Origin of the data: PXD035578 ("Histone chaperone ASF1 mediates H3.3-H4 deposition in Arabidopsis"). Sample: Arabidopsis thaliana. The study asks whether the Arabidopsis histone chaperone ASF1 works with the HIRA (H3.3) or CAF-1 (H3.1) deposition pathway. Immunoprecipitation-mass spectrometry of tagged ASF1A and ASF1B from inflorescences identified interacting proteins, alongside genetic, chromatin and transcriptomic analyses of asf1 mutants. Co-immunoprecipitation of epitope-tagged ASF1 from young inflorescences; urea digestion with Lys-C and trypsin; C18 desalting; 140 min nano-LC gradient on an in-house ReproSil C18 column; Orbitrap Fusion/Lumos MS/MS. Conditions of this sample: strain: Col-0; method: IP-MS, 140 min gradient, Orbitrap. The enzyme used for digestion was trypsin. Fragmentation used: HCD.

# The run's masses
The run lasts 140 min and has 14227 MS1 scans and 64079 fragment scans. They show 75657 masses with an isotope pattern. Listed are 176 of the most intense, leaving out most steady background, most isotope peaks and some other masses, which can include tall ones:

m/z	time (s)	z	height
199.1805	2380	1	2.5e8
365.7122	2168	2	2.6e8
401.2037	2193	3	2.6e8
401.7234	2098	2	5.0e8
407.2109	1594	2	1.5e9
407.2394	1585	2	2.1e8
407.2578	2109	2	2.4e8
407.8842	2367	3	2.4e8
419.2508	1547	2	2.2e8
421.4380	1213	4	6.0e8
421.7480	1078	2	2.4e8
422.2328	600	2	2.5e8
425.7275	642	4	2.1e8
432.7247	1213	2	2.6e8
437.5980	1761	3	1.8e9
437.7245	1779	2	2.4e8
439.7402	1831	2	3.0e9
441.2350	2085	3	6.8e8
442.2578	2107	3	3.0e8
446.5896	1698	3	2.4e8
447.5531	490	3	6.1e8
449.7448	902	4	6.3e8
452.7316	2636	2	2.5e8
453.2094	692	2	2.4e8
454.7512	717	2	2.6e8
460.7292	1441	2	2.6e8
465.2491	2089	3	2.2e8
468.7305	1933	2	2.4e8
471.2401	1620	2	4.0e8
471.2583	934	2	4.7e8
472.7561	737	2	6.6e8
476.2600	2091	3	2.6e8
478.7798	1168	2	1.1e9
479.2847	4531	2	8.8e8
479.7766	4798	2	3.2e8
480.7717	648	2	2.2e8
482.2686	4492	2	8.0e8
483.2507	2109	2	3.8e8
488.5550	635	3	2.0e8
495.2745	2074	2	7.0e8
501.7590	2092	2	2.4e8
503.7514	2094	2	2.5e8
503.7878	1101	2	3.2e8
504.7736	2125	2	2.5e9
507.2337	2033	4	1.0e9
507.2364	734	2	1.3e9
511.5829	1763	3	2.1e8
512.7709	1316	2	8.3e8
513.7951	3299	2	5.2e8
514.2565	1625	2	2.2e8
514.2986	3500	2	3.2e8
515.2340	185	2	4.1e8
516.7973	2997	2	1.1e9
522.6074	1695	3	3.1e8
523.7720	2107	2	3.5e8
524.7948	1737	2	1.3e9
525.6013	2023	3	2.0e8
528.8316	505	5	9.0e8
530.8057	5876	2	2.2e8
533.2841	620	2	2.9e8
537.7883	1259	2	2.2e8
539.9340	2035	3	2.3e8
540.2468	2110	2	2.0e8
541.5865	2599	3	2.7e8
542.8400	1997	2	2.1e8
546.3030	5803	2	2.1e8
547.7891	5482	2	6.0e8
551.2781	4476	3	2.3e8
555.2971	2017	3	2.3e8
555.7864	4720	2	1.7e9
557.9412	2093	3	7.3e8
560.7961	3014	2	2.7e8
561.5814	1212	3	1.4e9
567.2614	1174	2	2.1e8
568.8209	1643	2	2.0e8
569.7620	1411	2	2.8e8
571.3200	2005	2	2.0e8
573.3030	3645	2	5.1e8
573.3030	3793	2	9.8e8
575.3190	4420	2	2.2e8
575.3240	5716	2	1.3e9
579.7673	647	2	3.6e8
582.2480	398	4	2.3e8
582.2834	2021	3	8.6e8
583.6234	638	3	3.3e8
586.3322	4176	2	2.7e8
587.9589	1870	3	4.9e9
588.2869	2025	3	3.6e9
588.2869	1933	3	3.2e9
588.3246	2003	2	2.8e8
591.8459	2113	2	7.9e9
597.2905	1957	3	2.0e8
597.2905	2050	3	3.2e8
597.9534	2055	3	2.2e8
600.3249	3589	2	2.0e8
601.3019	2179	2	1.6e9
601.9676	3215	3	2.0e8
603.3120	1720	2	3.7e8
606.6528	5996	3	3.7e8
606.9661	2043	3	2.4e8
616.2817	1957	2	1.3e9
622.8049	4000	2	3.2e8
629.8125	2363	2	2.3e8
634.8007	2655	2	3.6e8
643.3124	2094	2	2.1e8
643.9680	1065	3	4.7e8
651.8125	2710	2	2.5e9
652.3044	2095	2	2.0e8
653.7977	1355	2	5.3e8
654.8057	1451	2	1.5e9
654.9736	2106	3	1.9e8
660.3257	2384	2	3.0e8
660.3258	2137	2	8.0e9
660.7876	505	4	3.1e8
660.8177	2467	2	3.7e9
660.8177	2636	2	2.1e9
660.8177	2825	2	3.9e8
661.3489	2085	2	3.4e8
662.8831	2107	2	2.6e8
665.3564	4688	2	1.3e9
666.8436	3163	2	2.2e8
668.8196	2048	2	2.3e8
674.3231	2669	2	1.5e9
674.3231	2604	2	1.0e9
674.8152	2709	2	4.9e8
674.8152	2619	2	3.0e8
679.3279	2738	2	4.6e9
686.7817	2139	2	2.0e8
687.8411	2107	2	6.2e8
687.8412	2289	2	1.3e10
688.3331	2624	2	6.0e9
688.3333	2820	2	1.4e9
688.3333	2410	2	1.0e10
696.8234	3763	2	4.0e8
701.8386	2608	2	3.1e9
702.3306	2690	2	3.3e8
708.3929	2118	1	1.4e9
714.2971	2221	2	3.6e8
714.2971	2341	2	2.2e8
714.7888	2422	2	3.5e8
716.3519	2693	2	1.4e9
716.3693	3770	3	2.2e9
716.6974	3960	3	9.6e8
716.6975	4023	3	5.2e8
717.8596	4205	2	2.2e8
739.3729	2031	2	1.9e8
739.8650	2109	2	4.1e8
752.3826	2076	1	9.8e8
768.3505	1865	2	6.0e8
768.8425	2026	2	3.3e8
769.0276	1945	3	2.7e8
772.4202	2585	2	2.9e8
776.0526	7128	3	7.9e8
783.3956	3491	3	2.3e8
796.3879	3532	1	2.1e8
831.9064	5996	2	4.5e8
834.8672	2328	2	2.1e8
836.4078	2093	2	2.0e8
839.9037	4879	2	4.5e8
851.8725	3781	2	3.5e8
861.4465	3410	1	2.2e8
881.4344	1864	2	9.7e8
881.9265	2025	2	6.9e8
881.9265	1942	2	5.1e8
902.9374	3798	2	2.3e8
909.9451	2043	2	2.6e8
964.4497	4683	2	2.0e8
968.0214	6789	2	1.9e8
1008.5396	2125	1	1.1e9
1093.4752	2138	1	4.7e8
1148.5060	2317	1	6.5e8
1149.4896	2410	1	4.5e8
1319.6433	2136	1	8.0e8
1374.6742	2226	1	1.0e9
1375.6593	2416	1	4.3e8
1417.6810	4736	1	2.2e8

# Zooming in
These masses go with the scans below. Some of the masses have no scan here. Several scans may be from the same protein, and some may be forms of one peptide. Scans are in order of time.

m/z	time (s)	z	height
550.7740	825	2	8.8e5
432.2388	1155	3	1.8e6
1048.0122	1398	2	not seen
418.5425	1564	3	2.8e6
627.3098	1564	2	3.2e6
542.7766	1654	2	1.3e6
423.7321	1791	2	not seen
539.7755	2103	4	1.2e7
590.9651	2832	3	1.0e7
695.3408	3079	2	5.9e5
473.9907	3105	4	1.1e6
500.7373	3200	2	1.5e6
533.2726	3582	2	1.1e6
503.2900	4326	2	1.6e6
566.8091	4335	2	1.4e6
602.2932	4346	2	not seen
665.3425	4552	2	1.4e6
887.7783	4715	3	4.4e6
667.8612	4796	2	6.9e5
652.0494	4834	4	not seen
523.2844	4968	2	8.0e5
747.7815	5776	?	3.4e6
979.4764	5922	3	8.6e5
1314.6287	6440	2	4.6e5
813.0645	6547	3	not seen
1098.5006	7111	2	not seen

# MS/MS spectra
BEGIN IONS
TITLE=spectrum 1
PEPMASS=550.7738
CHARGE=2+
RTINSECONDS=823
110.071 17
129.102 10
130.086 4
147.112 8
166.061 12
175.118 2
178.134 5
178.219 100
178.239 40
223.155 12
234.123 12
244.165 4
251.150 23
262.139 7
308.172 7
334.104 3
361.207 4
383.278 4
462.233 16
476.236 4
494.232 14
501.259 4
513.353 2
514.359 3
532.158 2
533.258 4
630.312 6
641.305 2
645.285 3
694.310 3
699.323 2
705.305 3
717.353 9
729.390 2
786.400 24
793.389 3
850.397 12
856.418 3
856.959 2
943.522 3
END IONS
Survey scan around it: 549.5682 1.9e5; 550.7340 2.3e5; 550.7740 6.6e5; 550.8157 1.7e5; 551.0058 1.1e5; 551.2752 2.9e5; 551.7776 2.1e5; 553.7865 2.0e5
Top candidate: LHGVAM[+15.9949]DVDK, 0.99
Source protein: 110 kDa U5 small nuclear ribonucleoprotein component CLO (CLO, Q9LNC5) (or a close relative)
Annotated peaks: y(1) (147.112), y(2) (262.139), y(3) (361.207), y(4) (476.236), y(6) (694.310), y(8) (850.397), y(9)^2 (494.232), b(2) (251.150), b(3) (308.172), y(1)-18 (129.102), y(1)-17 (130.086), y(6)-64 (630.312), y(8)-64 (786.400), y(9)-64^2 (462.233), a(2) (223.155), internal AM[+15.9949]D (334.104), immonium H (110.071)

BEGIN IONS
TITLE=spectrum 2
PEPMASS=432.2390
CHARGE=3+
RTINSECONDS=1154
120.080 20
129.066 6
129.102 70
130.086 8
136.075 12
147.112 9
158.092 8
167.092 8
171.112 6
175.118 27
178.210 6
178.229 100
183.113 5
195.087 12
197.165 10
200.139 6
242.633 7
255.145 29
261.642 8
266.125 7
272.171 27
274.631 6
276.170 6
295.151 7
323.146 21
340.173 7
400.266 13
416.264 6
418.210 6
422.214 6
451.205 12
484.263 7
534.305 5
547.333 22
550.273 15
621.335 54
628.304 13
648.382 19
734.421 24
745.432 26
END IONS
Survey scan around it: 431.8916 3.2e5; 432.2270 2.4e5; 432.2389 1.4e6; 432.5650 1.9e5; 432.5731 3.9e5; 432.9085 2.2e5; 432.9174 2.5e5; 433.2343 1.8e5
Top candidate: GAGHQVPTFKPR, 0.99
Source protein: Serine carboxypeptidase-like 34 (SCPL34, Q0WPR4)
Annotated peaks: y(1) (175.118), y(2) (272.171), y(3) (400.266), y(4) (547.333), y(5) (648.382), y(6) (745.432), b(2) (129.066), b(4) (323.146), b(5) (451.205), b(6) (550.273), y(2)-17 (255.145), a(3) (158.092), a(4) (295.151), internal AGH (266.125), internal GHQV (422.214), immonium F (120.080)

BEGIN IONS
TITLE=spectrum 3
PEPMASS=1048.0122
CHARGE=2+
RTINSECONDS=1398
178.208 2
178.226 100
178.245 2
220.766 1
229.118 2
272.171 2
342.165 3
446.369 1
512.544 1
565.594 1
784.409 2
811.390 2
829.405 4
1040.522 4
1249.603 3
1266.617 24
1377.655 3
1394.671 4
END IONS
Top candidate: [+42.0106]-ALDSSGKQPEQQQQQQPR, 0.90
Source protein: 2-oxoglutarate and iron-dependent oxygenase domain-containing protein ICU11 (ICU11, Q3ED68)
Annotated peaks: y(2) (272.171), y(6) (784.409), y(8) (1040.522), y(10) (1266.617), y(11) (1394.671), b(3) (342.165), b(8) (829.405), y(11)-17 (1377.655), b(8)-18 (811.390)

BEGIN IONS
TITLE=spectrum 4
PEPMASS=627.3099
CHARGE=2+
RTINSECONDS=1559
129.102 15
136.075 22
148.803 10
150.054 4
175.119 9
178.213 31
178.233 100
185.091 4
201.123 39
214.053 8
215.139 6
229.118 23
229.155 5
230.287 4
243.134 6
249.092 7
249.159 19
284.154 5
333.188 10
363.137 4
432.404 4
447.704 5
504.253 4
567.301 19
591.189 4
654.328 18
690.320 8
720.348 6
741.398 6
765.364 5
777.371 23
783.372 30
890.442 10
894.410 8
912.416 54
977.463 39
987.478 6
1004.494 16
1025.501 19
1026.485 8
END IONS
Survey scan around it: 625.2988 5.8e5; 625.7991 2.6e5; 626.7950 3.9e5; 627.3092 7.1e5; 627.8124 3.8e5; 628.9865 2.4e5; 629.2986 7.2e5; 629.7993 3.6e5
Top candidate: DLIEESPHSAR, 0.99
Source protein: Actin-related protein 4 (ARP4, Q84M92)
Annotated peaks: y(1) (175.119), y(3) (333.188), y(5) (567.301), y(5)^2 (284.154), y(6) (654.328), y(7) (783.372), y(8) (912.416), y(9) (1025.501), b(2) (229.118), y(7)-18 (765.364), y(8)-18 (894.410), y(8)-18^2 (447.704), y(9)-18^2 (504.253), a(2) (201.123)

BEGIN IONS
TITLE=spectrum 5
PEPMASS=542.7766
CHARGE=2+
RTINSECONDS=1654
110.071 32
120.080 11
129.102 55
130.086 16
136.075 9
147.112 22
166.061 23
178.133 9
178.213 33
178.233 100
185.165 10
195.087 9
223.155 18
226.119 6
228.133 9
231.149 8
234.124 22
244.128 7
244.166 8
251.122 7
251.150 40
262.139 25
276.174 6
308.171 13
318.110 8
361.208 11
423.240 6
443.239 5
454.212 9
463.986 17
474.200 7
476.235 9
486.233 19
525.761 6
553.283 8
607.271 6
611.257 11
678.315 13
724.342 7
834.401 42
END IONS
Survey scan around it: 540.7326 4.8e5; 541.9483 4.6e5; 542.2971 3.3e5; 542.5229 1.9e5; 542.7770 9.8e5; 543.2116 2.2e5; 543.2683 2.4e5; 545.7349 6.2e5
Against scan 1, this peptide measures about 15.99 Da lighter. Shared peaks include scan 1's b(2), b(3), y(1), y(2), y(3) and y(4). Shifted by that mass, divided by the ion's charge: that scan's y(6) to 678.315, y(8) to 834.401, y(9)^2 to 486.233.
Top candidate: LHGVAMDVDK, 0.99
Source protein: 110 kDa U5 small nuclear ribonucleoprotein component CLO (CLO, Q9LNC5) (or a close relative)
Annotated peaks: y(1) (147.112), y(2) (262.139), y(3) (361.208), y(4) (476.235), y(5) (607.271), y(6) (678.315), y(8) (834.401), y(9)^2 (486.233), b(2) (251.150), b(3) (308.171), b(7) (724.342), y(1)-18 (129.102), y(1)-17 (130.086), y(2)-18 (244.128), a(2) (223.155), internal HG (195.087), internal GVA (228.133), internal AMD (318.110), immonium H (110.071)

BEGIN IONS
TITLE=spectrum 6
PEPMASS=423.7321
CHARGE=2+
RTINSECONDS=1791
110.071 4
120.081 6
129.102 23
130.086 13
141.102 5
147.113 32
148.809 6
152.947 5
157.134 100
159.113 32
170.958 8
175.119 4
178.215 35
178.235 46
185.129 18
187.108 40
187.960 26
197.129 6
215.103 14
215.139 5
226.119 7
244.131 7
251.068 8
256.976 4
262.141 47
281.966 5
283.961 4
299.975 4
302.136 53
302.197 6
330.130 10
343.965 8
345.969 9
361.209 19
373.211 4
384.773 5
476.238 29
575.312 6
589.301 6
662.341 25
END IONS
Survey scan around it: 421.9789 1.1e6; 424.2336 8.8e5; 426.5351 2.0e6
Top candidate: ALSVDVDK, 0.99
Source protein: PHD finger protein ALFIN-LIKE 1 (AL1, Q9FFF5)
Annotated peaks: y(1) (147.113), y(2) (262.141), y(3) (361.209), y(4) (476.238), y(5) (575.312), y(6) (662.341), b(2) (185.129), y(1)-18 (129.102), y(1)-17 (130.086), y(2)-18 (244.131), a(2) (157.134), internal SV-28 (159.113), internal SV (187.108), internal VD (215.103), internal SVD (302.136), internal DVD (330.130)

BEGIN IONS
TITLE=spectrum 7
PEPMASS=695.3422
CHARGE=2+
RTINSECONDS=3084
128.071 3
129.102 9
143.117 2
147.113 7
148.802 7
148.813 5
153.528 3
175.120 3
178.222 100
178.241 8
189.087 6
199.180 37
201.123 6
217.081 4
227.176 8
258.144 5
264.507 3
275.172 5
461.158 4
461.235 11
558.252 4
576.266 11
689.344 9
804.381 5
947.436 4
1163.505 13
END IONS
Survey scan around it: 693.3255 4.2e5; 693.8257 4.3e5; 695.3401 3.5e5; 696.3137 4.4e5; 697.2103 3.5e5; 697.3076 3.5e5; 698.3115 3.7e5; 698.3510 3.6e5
Top candidate: no confident match

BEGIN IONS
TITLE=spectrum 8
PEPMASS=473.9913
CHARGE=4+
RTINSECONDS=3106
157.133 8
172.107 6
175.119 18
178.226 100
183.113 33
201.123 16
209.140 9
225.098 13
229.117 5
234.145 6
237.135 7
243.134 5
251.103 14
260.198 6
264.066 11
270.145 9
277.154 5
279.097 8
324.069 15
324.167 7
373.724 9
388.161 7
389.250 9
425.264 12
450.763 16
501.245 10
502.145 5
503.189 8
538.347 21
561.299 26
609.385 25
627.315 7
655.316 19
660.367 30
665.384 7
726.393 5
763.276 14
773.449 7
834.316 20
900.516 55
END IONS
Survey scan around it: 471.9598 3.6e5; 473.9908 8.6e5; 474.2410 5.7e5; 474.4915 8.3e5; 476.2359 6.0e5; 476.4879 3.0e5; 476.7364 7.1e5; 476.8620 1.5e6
Top candidate: EVYDYSHVPGHAILHR, 0.90
Source protein: 2-oxoglutarate and iron-dependent oxygenase domain-containing protein ICU11 (ICU11, Q3ED68)
Annotated peaks: y(1) (175.119), y(3) (425.264), y(4) (538.347), y(5) (609.385), y(6)^2 (373.724), y(8) (900.516), y(8)^2 (450.763), b(2) (229.117), a(2) (201.123), internal SHV (324.167), internal YSH (388.161), internal DYSH (503.189)

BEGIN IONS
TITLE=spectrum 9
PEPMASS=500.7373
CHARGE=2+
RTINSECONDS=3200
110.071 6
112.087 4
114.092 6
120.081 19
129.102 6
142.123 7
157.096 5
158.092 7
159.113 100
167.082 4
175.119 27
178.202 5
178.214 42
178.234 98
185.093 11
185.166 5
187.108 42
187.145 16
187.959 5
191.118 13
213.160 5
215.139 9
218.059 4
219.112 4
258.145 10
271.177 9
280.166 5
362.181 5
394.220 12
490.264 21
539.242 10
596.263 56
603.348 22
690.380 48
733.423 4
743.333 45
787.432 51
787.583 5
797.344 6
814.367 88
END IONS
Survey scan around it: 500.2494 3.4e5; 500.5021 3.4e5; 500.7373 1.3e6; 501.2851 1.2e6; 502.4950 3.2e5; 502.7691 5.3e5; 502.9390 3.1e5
Top candidate: SVAFGC[+57.0215]GFR, 0.99
Source protein: hypothetical protein (AT9943_LOCUS12042, A0A7G2EQG8)
Annotated peaks: y(1) (175.119), y(4) (539.242), y(5) (596.263), y(6) (743.333), y(7) (814.367), b(2) (187.108), b(3) (258.145), y(1)-17 (158.092), y(3)-17 (362.181), y(7)-17 (797.344), a(2) (159.113), internal AF-28 (191.118), internal GC[+57.0215] (218.059), internal AF (219.112), immonium R-17 (112.087), immonium F (120.081)

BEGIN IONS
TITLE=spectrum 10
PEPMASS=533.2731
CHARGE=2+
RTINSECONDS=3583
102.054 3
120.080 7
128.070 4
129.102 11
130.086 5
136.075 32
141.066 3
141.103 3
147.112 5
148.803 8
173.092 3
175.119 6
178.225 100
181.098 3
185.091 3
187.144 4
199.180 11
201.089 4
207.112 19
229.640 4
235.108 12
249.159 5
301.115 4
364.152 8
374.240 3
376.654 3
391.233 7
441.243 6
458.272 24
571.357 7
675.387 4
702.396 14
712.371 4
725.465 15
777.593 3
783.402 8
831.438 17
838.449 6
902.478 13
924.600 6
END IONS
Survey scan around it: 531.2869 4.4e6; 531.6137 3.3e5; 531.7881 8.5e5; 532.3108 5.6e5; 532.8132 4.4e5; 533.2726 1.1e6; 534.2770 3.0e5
Top candidate: YAEMIPSVR, 0.99
Source protein: Actin-related protein 4 (ARP4, Q84M92)
Annotated peaks: y(1) (175.119), y(4) (458.272), y(4)^2 (229.640), y(5) (571.357), y(6) (702.396), y(7) (831.438), y(8) (902.478), b(2) (235.108), b(3) (364.152), y(4)-17 (441.243), a(2) (207.112), immonium E (102.054), immonium Y (136.075)

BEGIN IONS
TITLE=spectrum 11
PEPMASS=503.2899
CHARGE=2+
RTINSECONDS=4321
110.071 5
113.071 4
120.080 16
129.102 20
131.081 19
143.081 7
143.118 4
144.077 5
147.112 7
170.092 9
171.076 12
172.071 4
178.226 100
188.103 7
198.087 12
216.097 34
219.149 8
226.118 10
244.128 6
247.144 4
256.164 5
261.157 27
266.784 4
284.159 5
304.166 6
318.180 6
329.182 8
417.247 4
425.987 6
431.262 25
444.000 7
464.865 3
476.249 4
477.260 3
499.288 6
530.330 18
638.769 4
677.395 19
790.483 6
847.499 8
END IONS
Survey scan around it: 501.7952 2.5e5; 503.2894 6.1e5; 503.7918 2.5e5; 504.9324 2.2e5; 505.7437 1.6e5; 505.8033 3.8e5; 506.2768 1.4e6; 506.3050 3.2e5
Top candidate: KYSPLVGNK, 0.85; alternatively something else, 0.15
Source protein: Terpene cyclase/mutase family member (AXX17_At4g17940, A0A178UW71)
Annotated peaks: y(1) (147.112), y(2) (261.157), y(3) (318.180), y(4) (417.247), y(5) (530.330), b(4) (476.249), y(1)-18 (129.102), y(2)-17 (244.128)

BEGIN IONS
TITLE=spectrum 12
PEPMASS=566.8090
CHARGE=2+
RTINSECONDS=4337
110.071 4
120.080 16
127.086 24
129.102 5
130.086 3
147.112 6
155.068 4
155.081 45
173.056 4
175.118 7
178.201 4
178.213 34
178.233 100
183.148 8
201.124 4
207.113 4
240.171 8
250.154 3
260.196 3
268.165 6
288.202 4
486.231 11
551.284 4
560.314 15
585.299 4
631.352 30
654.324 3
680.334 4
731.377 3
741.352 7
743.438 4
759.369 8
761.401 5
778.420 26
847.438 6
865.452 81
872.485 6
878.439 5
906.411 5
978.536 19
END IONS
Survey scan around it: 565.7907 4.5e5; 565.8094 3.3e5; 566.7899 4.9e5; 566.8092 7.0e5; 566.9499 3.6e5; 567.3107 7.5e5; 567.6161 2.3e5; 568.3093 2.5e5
Top candidate: GPISFASQLGR, 0.99
Source protein: hypothetical protein (AT9943_LOCUS12042, A0A7G2EQG8)
Annotated peaks: y(1) (175.118), y(5) (560.314), y(6) (631.352), y(7) (778.420), y(8) (865.452), y(9) (978.536), b(2) (155.081), b(3) (268.165), y(7)-17 (761.401), y(8)-18 (847.438), b(3)-18 (250.154), a(2) (127.086), a(3) (240.171), internal IS (201.124), immonium F (120.080)

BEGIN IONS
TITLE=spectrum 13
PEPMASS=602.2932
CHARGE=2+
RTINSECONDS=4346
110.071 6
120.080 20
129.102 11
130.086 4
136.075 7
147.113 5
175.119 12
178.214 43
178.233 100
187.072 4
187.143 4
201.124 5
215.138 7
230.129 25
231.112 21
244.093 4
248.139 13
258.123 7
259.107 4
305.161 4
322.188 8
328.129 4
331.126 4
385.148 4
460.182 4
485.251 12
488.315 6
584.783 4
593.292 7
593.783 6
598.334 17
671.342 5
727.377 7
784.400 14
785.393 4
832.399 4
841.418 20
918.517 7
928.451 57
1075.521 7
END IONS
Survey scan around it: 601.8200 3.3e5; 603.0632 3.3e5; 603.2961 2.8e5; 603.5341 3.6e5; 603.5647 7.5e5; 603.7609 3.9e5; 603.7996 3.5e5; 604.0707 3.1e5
Top candidate: QFSGGELYFR, 0.99
Source protein: 2-oxoglutarate and iron-dependent oxygenase domain-containing protein ICU11 (ICU11, Q3ED68)
Annotated peaks: y(1) (175.119), y(2) (322.188), y(3) (485.251), y(4) (598.334), y(5) (727.377), y(6) (784.400), y(7) (841.418), y(8) (928.451), y(9) (1075.521), y(2)-17 (305.161), b(2)-18 (258.123), b(2)-17 (259.107), b(5)-17 (460.182), a(2) (248.139), precursor-18^2 (593.292), precursor-17^2 (593.783), internal GE (187.072), internal GGE (244.093), internal SGGE (331.126), immonium F (120.080), immonium Y (136.075)

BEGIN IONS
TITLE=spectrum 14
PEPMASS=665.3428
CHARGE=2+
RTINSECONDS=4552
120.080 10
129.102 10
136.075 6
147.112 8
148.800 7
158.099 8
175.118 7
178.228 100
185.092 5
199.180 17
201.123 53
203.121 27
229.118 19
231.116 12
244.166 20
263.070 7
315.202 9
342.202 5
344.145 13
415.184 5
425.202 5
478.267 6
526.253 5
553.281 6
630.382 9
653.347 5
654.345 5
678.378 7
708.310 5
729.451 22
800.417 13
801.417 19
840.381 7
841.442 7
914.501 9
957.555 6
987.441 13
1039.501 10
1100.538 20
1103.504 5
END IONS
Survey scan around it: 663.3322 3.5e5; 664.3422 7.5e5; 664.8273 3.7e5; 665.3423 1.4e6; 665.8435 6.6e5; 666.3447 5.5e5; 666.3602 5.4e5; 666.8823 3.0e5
Top candidate: ILDM[+15.9949]YSLYAPK, 0.99
Source protein: Serine carboxypeptidase-like 34 (SCPL34, Q0WPR4)
Annotated peaks: y(1) (147.112), y(2) (244.166), y(3) (315.202), y(4) (478.267), y(6) (678.378), y(7) (841.442), y(9) (1103.504), b(3) (342.202), y(1)-18 (129.102), y(9)-64 (1039.501), a(2) (199.180), immonium Y (136.075)

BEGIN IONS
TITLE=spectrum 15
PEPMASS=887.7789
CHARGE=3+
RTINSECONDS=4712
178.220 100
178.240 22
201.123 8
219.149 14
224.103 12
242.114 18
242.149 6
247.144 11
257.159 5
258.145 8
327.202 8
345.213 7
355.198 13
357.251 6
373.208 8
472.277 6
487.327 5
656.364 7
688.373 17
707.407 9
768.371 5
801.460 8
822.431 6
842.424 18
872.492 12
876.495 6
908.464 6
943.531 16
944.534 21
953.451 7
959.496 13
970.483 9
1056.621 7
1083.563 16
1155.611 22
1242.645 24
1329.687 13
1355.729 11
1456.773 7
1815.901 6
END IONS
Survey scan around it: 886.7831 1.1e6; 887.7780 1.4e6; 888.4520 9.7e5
Top candidate: ATSLVVDC[+57.0215]GGGSTTISPVHDGYVLQK, 0.90
Source protein: Actin-related protein 4 (ARP4, Q84M92)
Annotated peaks: y(4) (487.327), y(6) (707.407), y(7) (822.431), y(8) (959.496), y(10) (1155.611), y(11) (1242.645), y(12) (1355.729), y(13) (1456.773), y(18) (1815.901), y(18)^2 (908.464), b(4) (373.208), b(5) (472.277), y(2)-18 (257.159), y(2)-17 (258.145), b(3)-18 (242.114), b(4)-18 (355.198), a(4) (345.213)

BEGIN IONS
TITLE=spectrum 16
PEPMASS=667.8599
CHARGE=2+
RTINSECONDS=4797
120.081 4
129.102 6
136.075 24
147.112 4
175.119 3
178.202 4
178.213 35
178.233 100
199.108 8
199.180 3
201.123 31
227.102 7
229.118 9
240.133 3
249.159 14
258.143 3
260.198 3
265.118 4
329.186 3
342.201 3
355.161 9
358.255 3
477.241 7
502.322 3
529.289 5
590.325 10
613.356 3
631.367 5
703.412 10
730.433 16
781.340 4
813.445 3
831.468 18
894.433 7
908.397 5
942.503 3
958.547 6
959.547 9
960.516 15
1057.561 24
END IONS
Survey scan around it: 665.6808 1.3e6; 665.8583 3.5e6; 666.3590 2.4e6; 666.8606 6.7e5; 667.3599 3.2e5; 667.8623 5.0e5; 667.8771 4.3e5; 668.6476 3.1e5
Top candidate: YLPEQLLNSTR at M+1, 0.99
Source protein: 2-oxoglutarate and iron-dependent oxygenase domain-containing protein ICU11 (ICU11, Q3ED68)
Annotated peaks: y(1) (175.119), y(4) (477.241), y(5) (590.325), y(6) (703.412), y(7) (831.468), y(8) (960.516), y(9) (1057.561), y(9)^2 (529.289), y(7)-18 (813.445), y(8)-18 (942.503), a(2) (249.159), internal PEQ (355.161), immonium Y (136.075)

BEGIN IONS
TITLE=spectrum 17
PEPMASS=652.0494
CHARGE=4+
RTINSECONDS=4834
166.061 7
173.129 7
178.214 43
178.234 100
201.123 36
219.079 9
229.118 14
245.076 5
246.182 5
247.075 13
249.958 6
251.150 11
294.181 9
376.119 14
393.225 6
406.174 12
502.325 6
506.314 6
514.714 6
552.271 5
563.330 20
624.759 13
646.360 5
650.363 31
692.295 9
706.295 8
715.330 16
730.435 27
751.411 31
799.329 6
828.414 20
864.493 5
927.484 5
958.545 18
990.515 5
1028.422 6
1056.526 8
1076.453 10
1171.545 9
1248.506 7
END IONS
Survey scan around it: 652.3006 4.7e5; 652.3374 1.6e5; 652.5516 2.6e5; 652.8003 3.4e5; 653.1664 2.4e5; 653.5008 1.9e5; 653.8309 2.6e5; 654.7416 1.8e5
Top candidate: IHSTC[+57.0215]HYEYGYADGSLTSGLFAR, 0.99
Source protein: hypothetical protein (AT9943_LOCUS12042, A0A7G2EQG8)
Annotated peaks: y(3) (393.225), y(4) (506.314), y(5) (563.330), y(6) (650.363), y(7) (751.411), y(8) (864.493), b(2) (251.150), b(8) (1028.422), b(8)^2 (514.714), b(10) (1248.506), b(10)^2 (624.759), b(11)^2 (706.295), b(13)^2 (799.329)

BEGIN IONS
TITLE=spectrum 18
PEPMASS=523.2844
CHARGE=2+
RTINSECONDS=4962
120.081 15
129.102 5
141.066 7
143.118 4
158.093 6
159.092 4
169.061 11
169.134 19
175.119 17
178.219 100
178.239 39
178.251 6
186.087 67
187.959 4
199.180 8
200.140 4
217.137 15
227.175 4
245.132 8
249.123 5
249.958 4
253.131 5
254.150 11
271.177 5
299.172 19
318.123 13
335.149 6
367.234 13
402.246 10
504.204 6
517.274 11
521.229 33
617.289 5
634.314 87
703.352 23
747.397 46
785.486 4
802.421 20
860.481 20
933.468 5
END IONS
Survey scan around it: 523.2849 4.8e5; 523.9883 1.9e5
Top candidate: ANLILWC[+57.0215]R, 0.99
Source protein: 2-oxoglutarate and iron-dependent oxygenase domain-containing protein ICU11 (ICU11, Q3ED68)
Annotated peaks: y(1) (175.119), y(2) (335.149), y(3) (521.229), y(4) (634.314), y(5) (747.397), y(6) (860.481), b(2) (186.087), b(3) (299.172), y(2)-17 (318.123), y(3)-17 (504.204), y(4)-17 (617.289), b(2)-17 (169.061), a(2) (158.093), a(3) (271.177), internal LI-28 (199.180), internal LI (227.175), immonium W (159.092)
Probably mixed in: LMVWDLNR (2+, m/z 523.78): b(2) (245.132), y(3) (402.246), y(4) (517.274), y(5) (703.352), y(6) (802.421), y(7) (933.468)

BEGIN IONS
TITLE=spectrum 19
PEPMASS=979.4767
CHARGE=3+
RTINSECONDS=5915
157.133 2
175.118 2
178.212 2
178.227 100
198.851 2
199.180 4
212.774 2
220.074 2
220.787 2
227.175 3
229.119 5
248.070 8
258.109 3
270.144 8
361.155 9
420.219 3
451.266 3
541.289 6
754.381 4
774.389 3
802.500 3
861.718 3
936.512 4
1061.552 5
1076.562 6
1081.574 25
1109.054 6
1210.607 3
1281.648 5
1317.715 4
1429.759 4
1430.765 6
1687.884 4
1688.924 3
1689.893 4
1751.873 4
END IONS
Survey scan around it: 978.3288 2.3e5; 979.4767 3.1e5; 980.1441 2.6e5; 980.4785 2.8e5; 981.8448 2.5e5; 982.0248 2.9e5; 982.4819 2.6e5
Top candidate: SC[+57.0215]LMIDPTEHPM[+15.9949]LLAEPPLNTQQQR at M+1, 0.45; alternatively SC[+57.0215]LM[+15.9949]IDPTEHPMLLAEPPLNTQQQR at M+1, 0.40
Source protein: Actin-related protein 4 (ARP4, Q84M92)
Annotated peaks under the best match: y(1) (175.118), y(6) (774.389), y(9) (1081.574), y(9)^2 (541.289), y(10) (1210.607), y(11) (1281.648), b(2) (248.070), b(3) (361.155), a(2) (220.074)

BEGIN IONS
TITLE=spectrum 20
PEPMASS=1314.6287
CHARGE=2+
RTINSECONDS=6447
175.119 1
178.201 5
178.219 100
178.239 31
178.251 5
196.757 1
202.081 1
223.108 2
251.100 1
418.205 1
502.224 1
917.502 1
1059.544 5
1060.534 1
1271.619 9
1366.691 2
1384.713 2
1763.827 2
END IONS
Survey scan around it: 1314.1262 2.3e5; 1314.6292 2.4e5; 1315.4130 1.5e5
Top candidate: SYSNIPTTSYELPDGQTLEIGADR at M+1, 0.90
Source protein: Actin-related protein 4 (ARP4, Q84M92)
Annotated peaks: y(1) (175.119), y(4) (418.205), y(10) (1059.544), y(12) (1271.619), y(13) (1384.713), y(16) (1763.827), b(2) (251.100), y(13)-18 (1366.691), a(2) (223.108)

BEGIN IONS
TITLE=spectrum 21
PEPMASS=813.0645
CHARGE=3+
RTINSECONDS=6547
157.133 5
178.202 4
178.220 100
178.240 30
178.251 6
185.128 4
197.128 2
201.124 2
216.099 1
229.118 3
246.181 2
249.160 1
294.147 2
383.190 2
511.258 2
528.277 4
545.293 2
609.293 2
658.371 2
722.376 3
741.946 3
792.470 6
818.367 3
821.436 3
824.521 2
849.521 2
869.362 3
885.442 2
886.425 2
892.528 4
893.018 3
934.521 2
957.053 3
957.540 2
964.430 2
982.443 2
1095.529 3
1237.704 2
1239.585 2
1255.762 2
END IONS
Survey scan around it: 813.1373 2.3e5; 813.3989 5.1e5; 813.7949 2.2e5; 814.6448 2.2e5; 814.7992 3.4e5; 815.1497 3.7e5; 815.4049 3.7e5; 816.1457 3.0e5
Top candidate: VEESGEHTILGTGELYLDSIM[+15.9949]K, 0.90
Source protein: 110 kDa U5 small nuclear ribonucleoprotein component CLO (CLO, Q9LNC5)
Annotated peaks: y(2) (294.147), y(5) (609.293), y(6) (722.376), y(7) (885.442), b(2) (229.118), b(8) (869.362), b(9) (982.443), b(10) (1095.529), y(5)-64 (545.293), y(6)-64 (658.371), y(7)-64 (821.436), y(8)-64 (934.521), b(9)-18 (964.430), a(2) (201.124)

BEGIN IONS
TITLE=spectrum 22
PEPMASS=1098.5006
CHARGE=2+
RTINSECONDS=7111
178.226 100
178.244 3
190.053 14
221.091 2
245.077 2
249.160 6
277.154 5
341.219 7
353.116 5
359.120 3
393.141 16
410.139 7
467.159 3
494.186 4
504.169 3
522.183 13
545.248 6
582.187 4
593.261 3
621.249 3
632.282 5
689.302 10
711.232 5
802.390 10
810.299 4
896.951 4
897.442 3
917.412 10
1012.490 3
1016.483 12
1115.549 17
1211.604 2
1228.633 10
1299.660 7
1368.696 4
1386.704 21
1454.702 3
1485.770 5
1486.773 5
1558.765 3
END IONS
Top candidate: [+42.0106]-M[+15.9949]YGGDEVSAIVVDLGSHTC[+57.0215]K, 0.99
Source protein: Actin-related protein 4 (ARP4, Q84M92) (or a close relative)
Annotated peaks: y(4) (545.248), y(5) (632.282), y(6) (689.302), y(7) (802.390), y(8) (917.412), y(9) (1016.483), y(10) (1115.549), y(11) (1228.633), y(12) (1299.660), y(13) (1386.704), y(14) (1485.770), b(1) (190.053), b(2) (353.116), b(3) (410.139), b(4) (467.159), b(5) (582.187), b(6) (711.232), b(7) (810.299), y(11)-17 (1211.604), y(13)-18 (1368.696), internal YG (221.091), internal DE (245.077), internal GGDE (359.120), internal YGGD (393.141), y(14) iso1 (1486.773)

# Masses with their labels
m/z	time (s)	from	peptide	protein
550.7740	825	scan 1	LHGVAM[+15.9949]DVDK	CLO (or a close relative)
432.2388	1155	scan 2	GAGHQVPTFKPR	SCPL34
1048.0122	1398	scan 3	[+42.0106]-ALDSSGKQPEQQQQQQPR	ICU11
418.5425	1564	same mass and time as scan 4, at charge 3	DLIEESPHSAR	ARP4
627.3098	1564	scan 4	DLIEESPHSAR	ARP4
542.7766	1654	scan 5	LHGVAMDVDK	CLO (or a close relative)
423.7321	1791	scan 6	ALSVDVDK	AL1
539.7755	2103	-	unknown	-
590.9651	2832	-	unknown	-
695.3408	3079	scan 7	unknown	-
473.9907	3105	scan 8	EVYDYSHVPGHAILHR	ICU11
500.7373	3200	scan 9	SVAFGC[+57.0215]GFR	hypothetical protein (A0A7G2EQG8)
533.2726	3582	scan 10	YAEMIPSVR	ARP4
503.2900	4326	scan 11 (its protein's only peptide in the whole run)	KYSPLVGNK	Terpene cyclase/mutase family member (A0A178UW71) (rests on one peptide)
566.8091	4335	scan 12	GPISFASQLGR	hypothetical protein (A0A7G2EQG8)
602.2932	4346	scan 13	QFSGGELYFR	ICU11
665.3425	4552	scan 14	ILDM[+15.9949]YSLYAPK	SCPL34
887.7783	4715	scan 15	ATSLVVDC[+57.0215]GGGSTTISPVHDGYVLQK	ARP4
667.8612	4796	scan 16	YLPEQLLNSTR at M+1	ICU11
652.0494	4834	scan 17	IHSTC[+57.0215]HYEYGYADGSLTSGLFAR	hypothetical protein (A0A7G2EQG8)
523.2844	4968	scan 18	ANLILWC[+57.0215]R	ICU11
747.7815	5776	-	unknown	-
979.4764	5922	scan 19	SC[+57.0215]LMIDPTEHPM[+15.9949]LLAEPPLNTQQQR at M+1 (site uncertain)	ARP4
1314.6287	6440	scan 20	SYSNIPTTSYELPDGQTLEIGADR at M+1	ARP4
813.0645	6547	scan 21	VEESGEHTILGTGELYLDSIM[+15.9949]K	CLO
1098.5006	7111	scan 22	[+42.0106]-M[+15.9949]YGGDEVSAIVVDLGSHTC[+57.0215]K	ARP4 (or a close relative)

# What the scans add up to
- Scans 1, 5 and 21: 2 peptides of 110 kDa U5 small nuclear ribonucleoprotein component CLO (CLO, Q9LNC5). These scans cover residues 343-352 and 635-656 of its 987 residues. 1 of the peptides could also come from a close relative.
- Scans 2 and 14: 2 peptides of Serine carboxypeptidase-like 34 (SCPL34, Q0WPR4). These scans cover residues 293-303 and 468-479 of its 499 residues.
- Scans 3, 8, 13, 16 and 18: 5 peptides of 2-oxoglutarate and iron-dependent oxygenase domain-containing protein ICU11 (ICU11, Q3ED68). These scans cover residues 11-28, 71-81, 275-284, 300-315 and 331-338 of its 397 residues.
- Scans 4, 10, 15, 19, 20 and 22: 6 peptides of Actin-related protein 4 (ARP4, Q84M92). These scans cover residues 1-20, 116-140, 172-197, 282-305, 327-335 and 379-389 of its 441 residues. 1 of the peptides could also come from a close relative.
- Scans 9, 12 and 17: 3 peptides of hypothetical protein (AT9943_LOCUS12042, A0A7G2EQG8). These scans cover residues 1181-1203, 1220-1228 and 1251-1261 of its 1471 residues.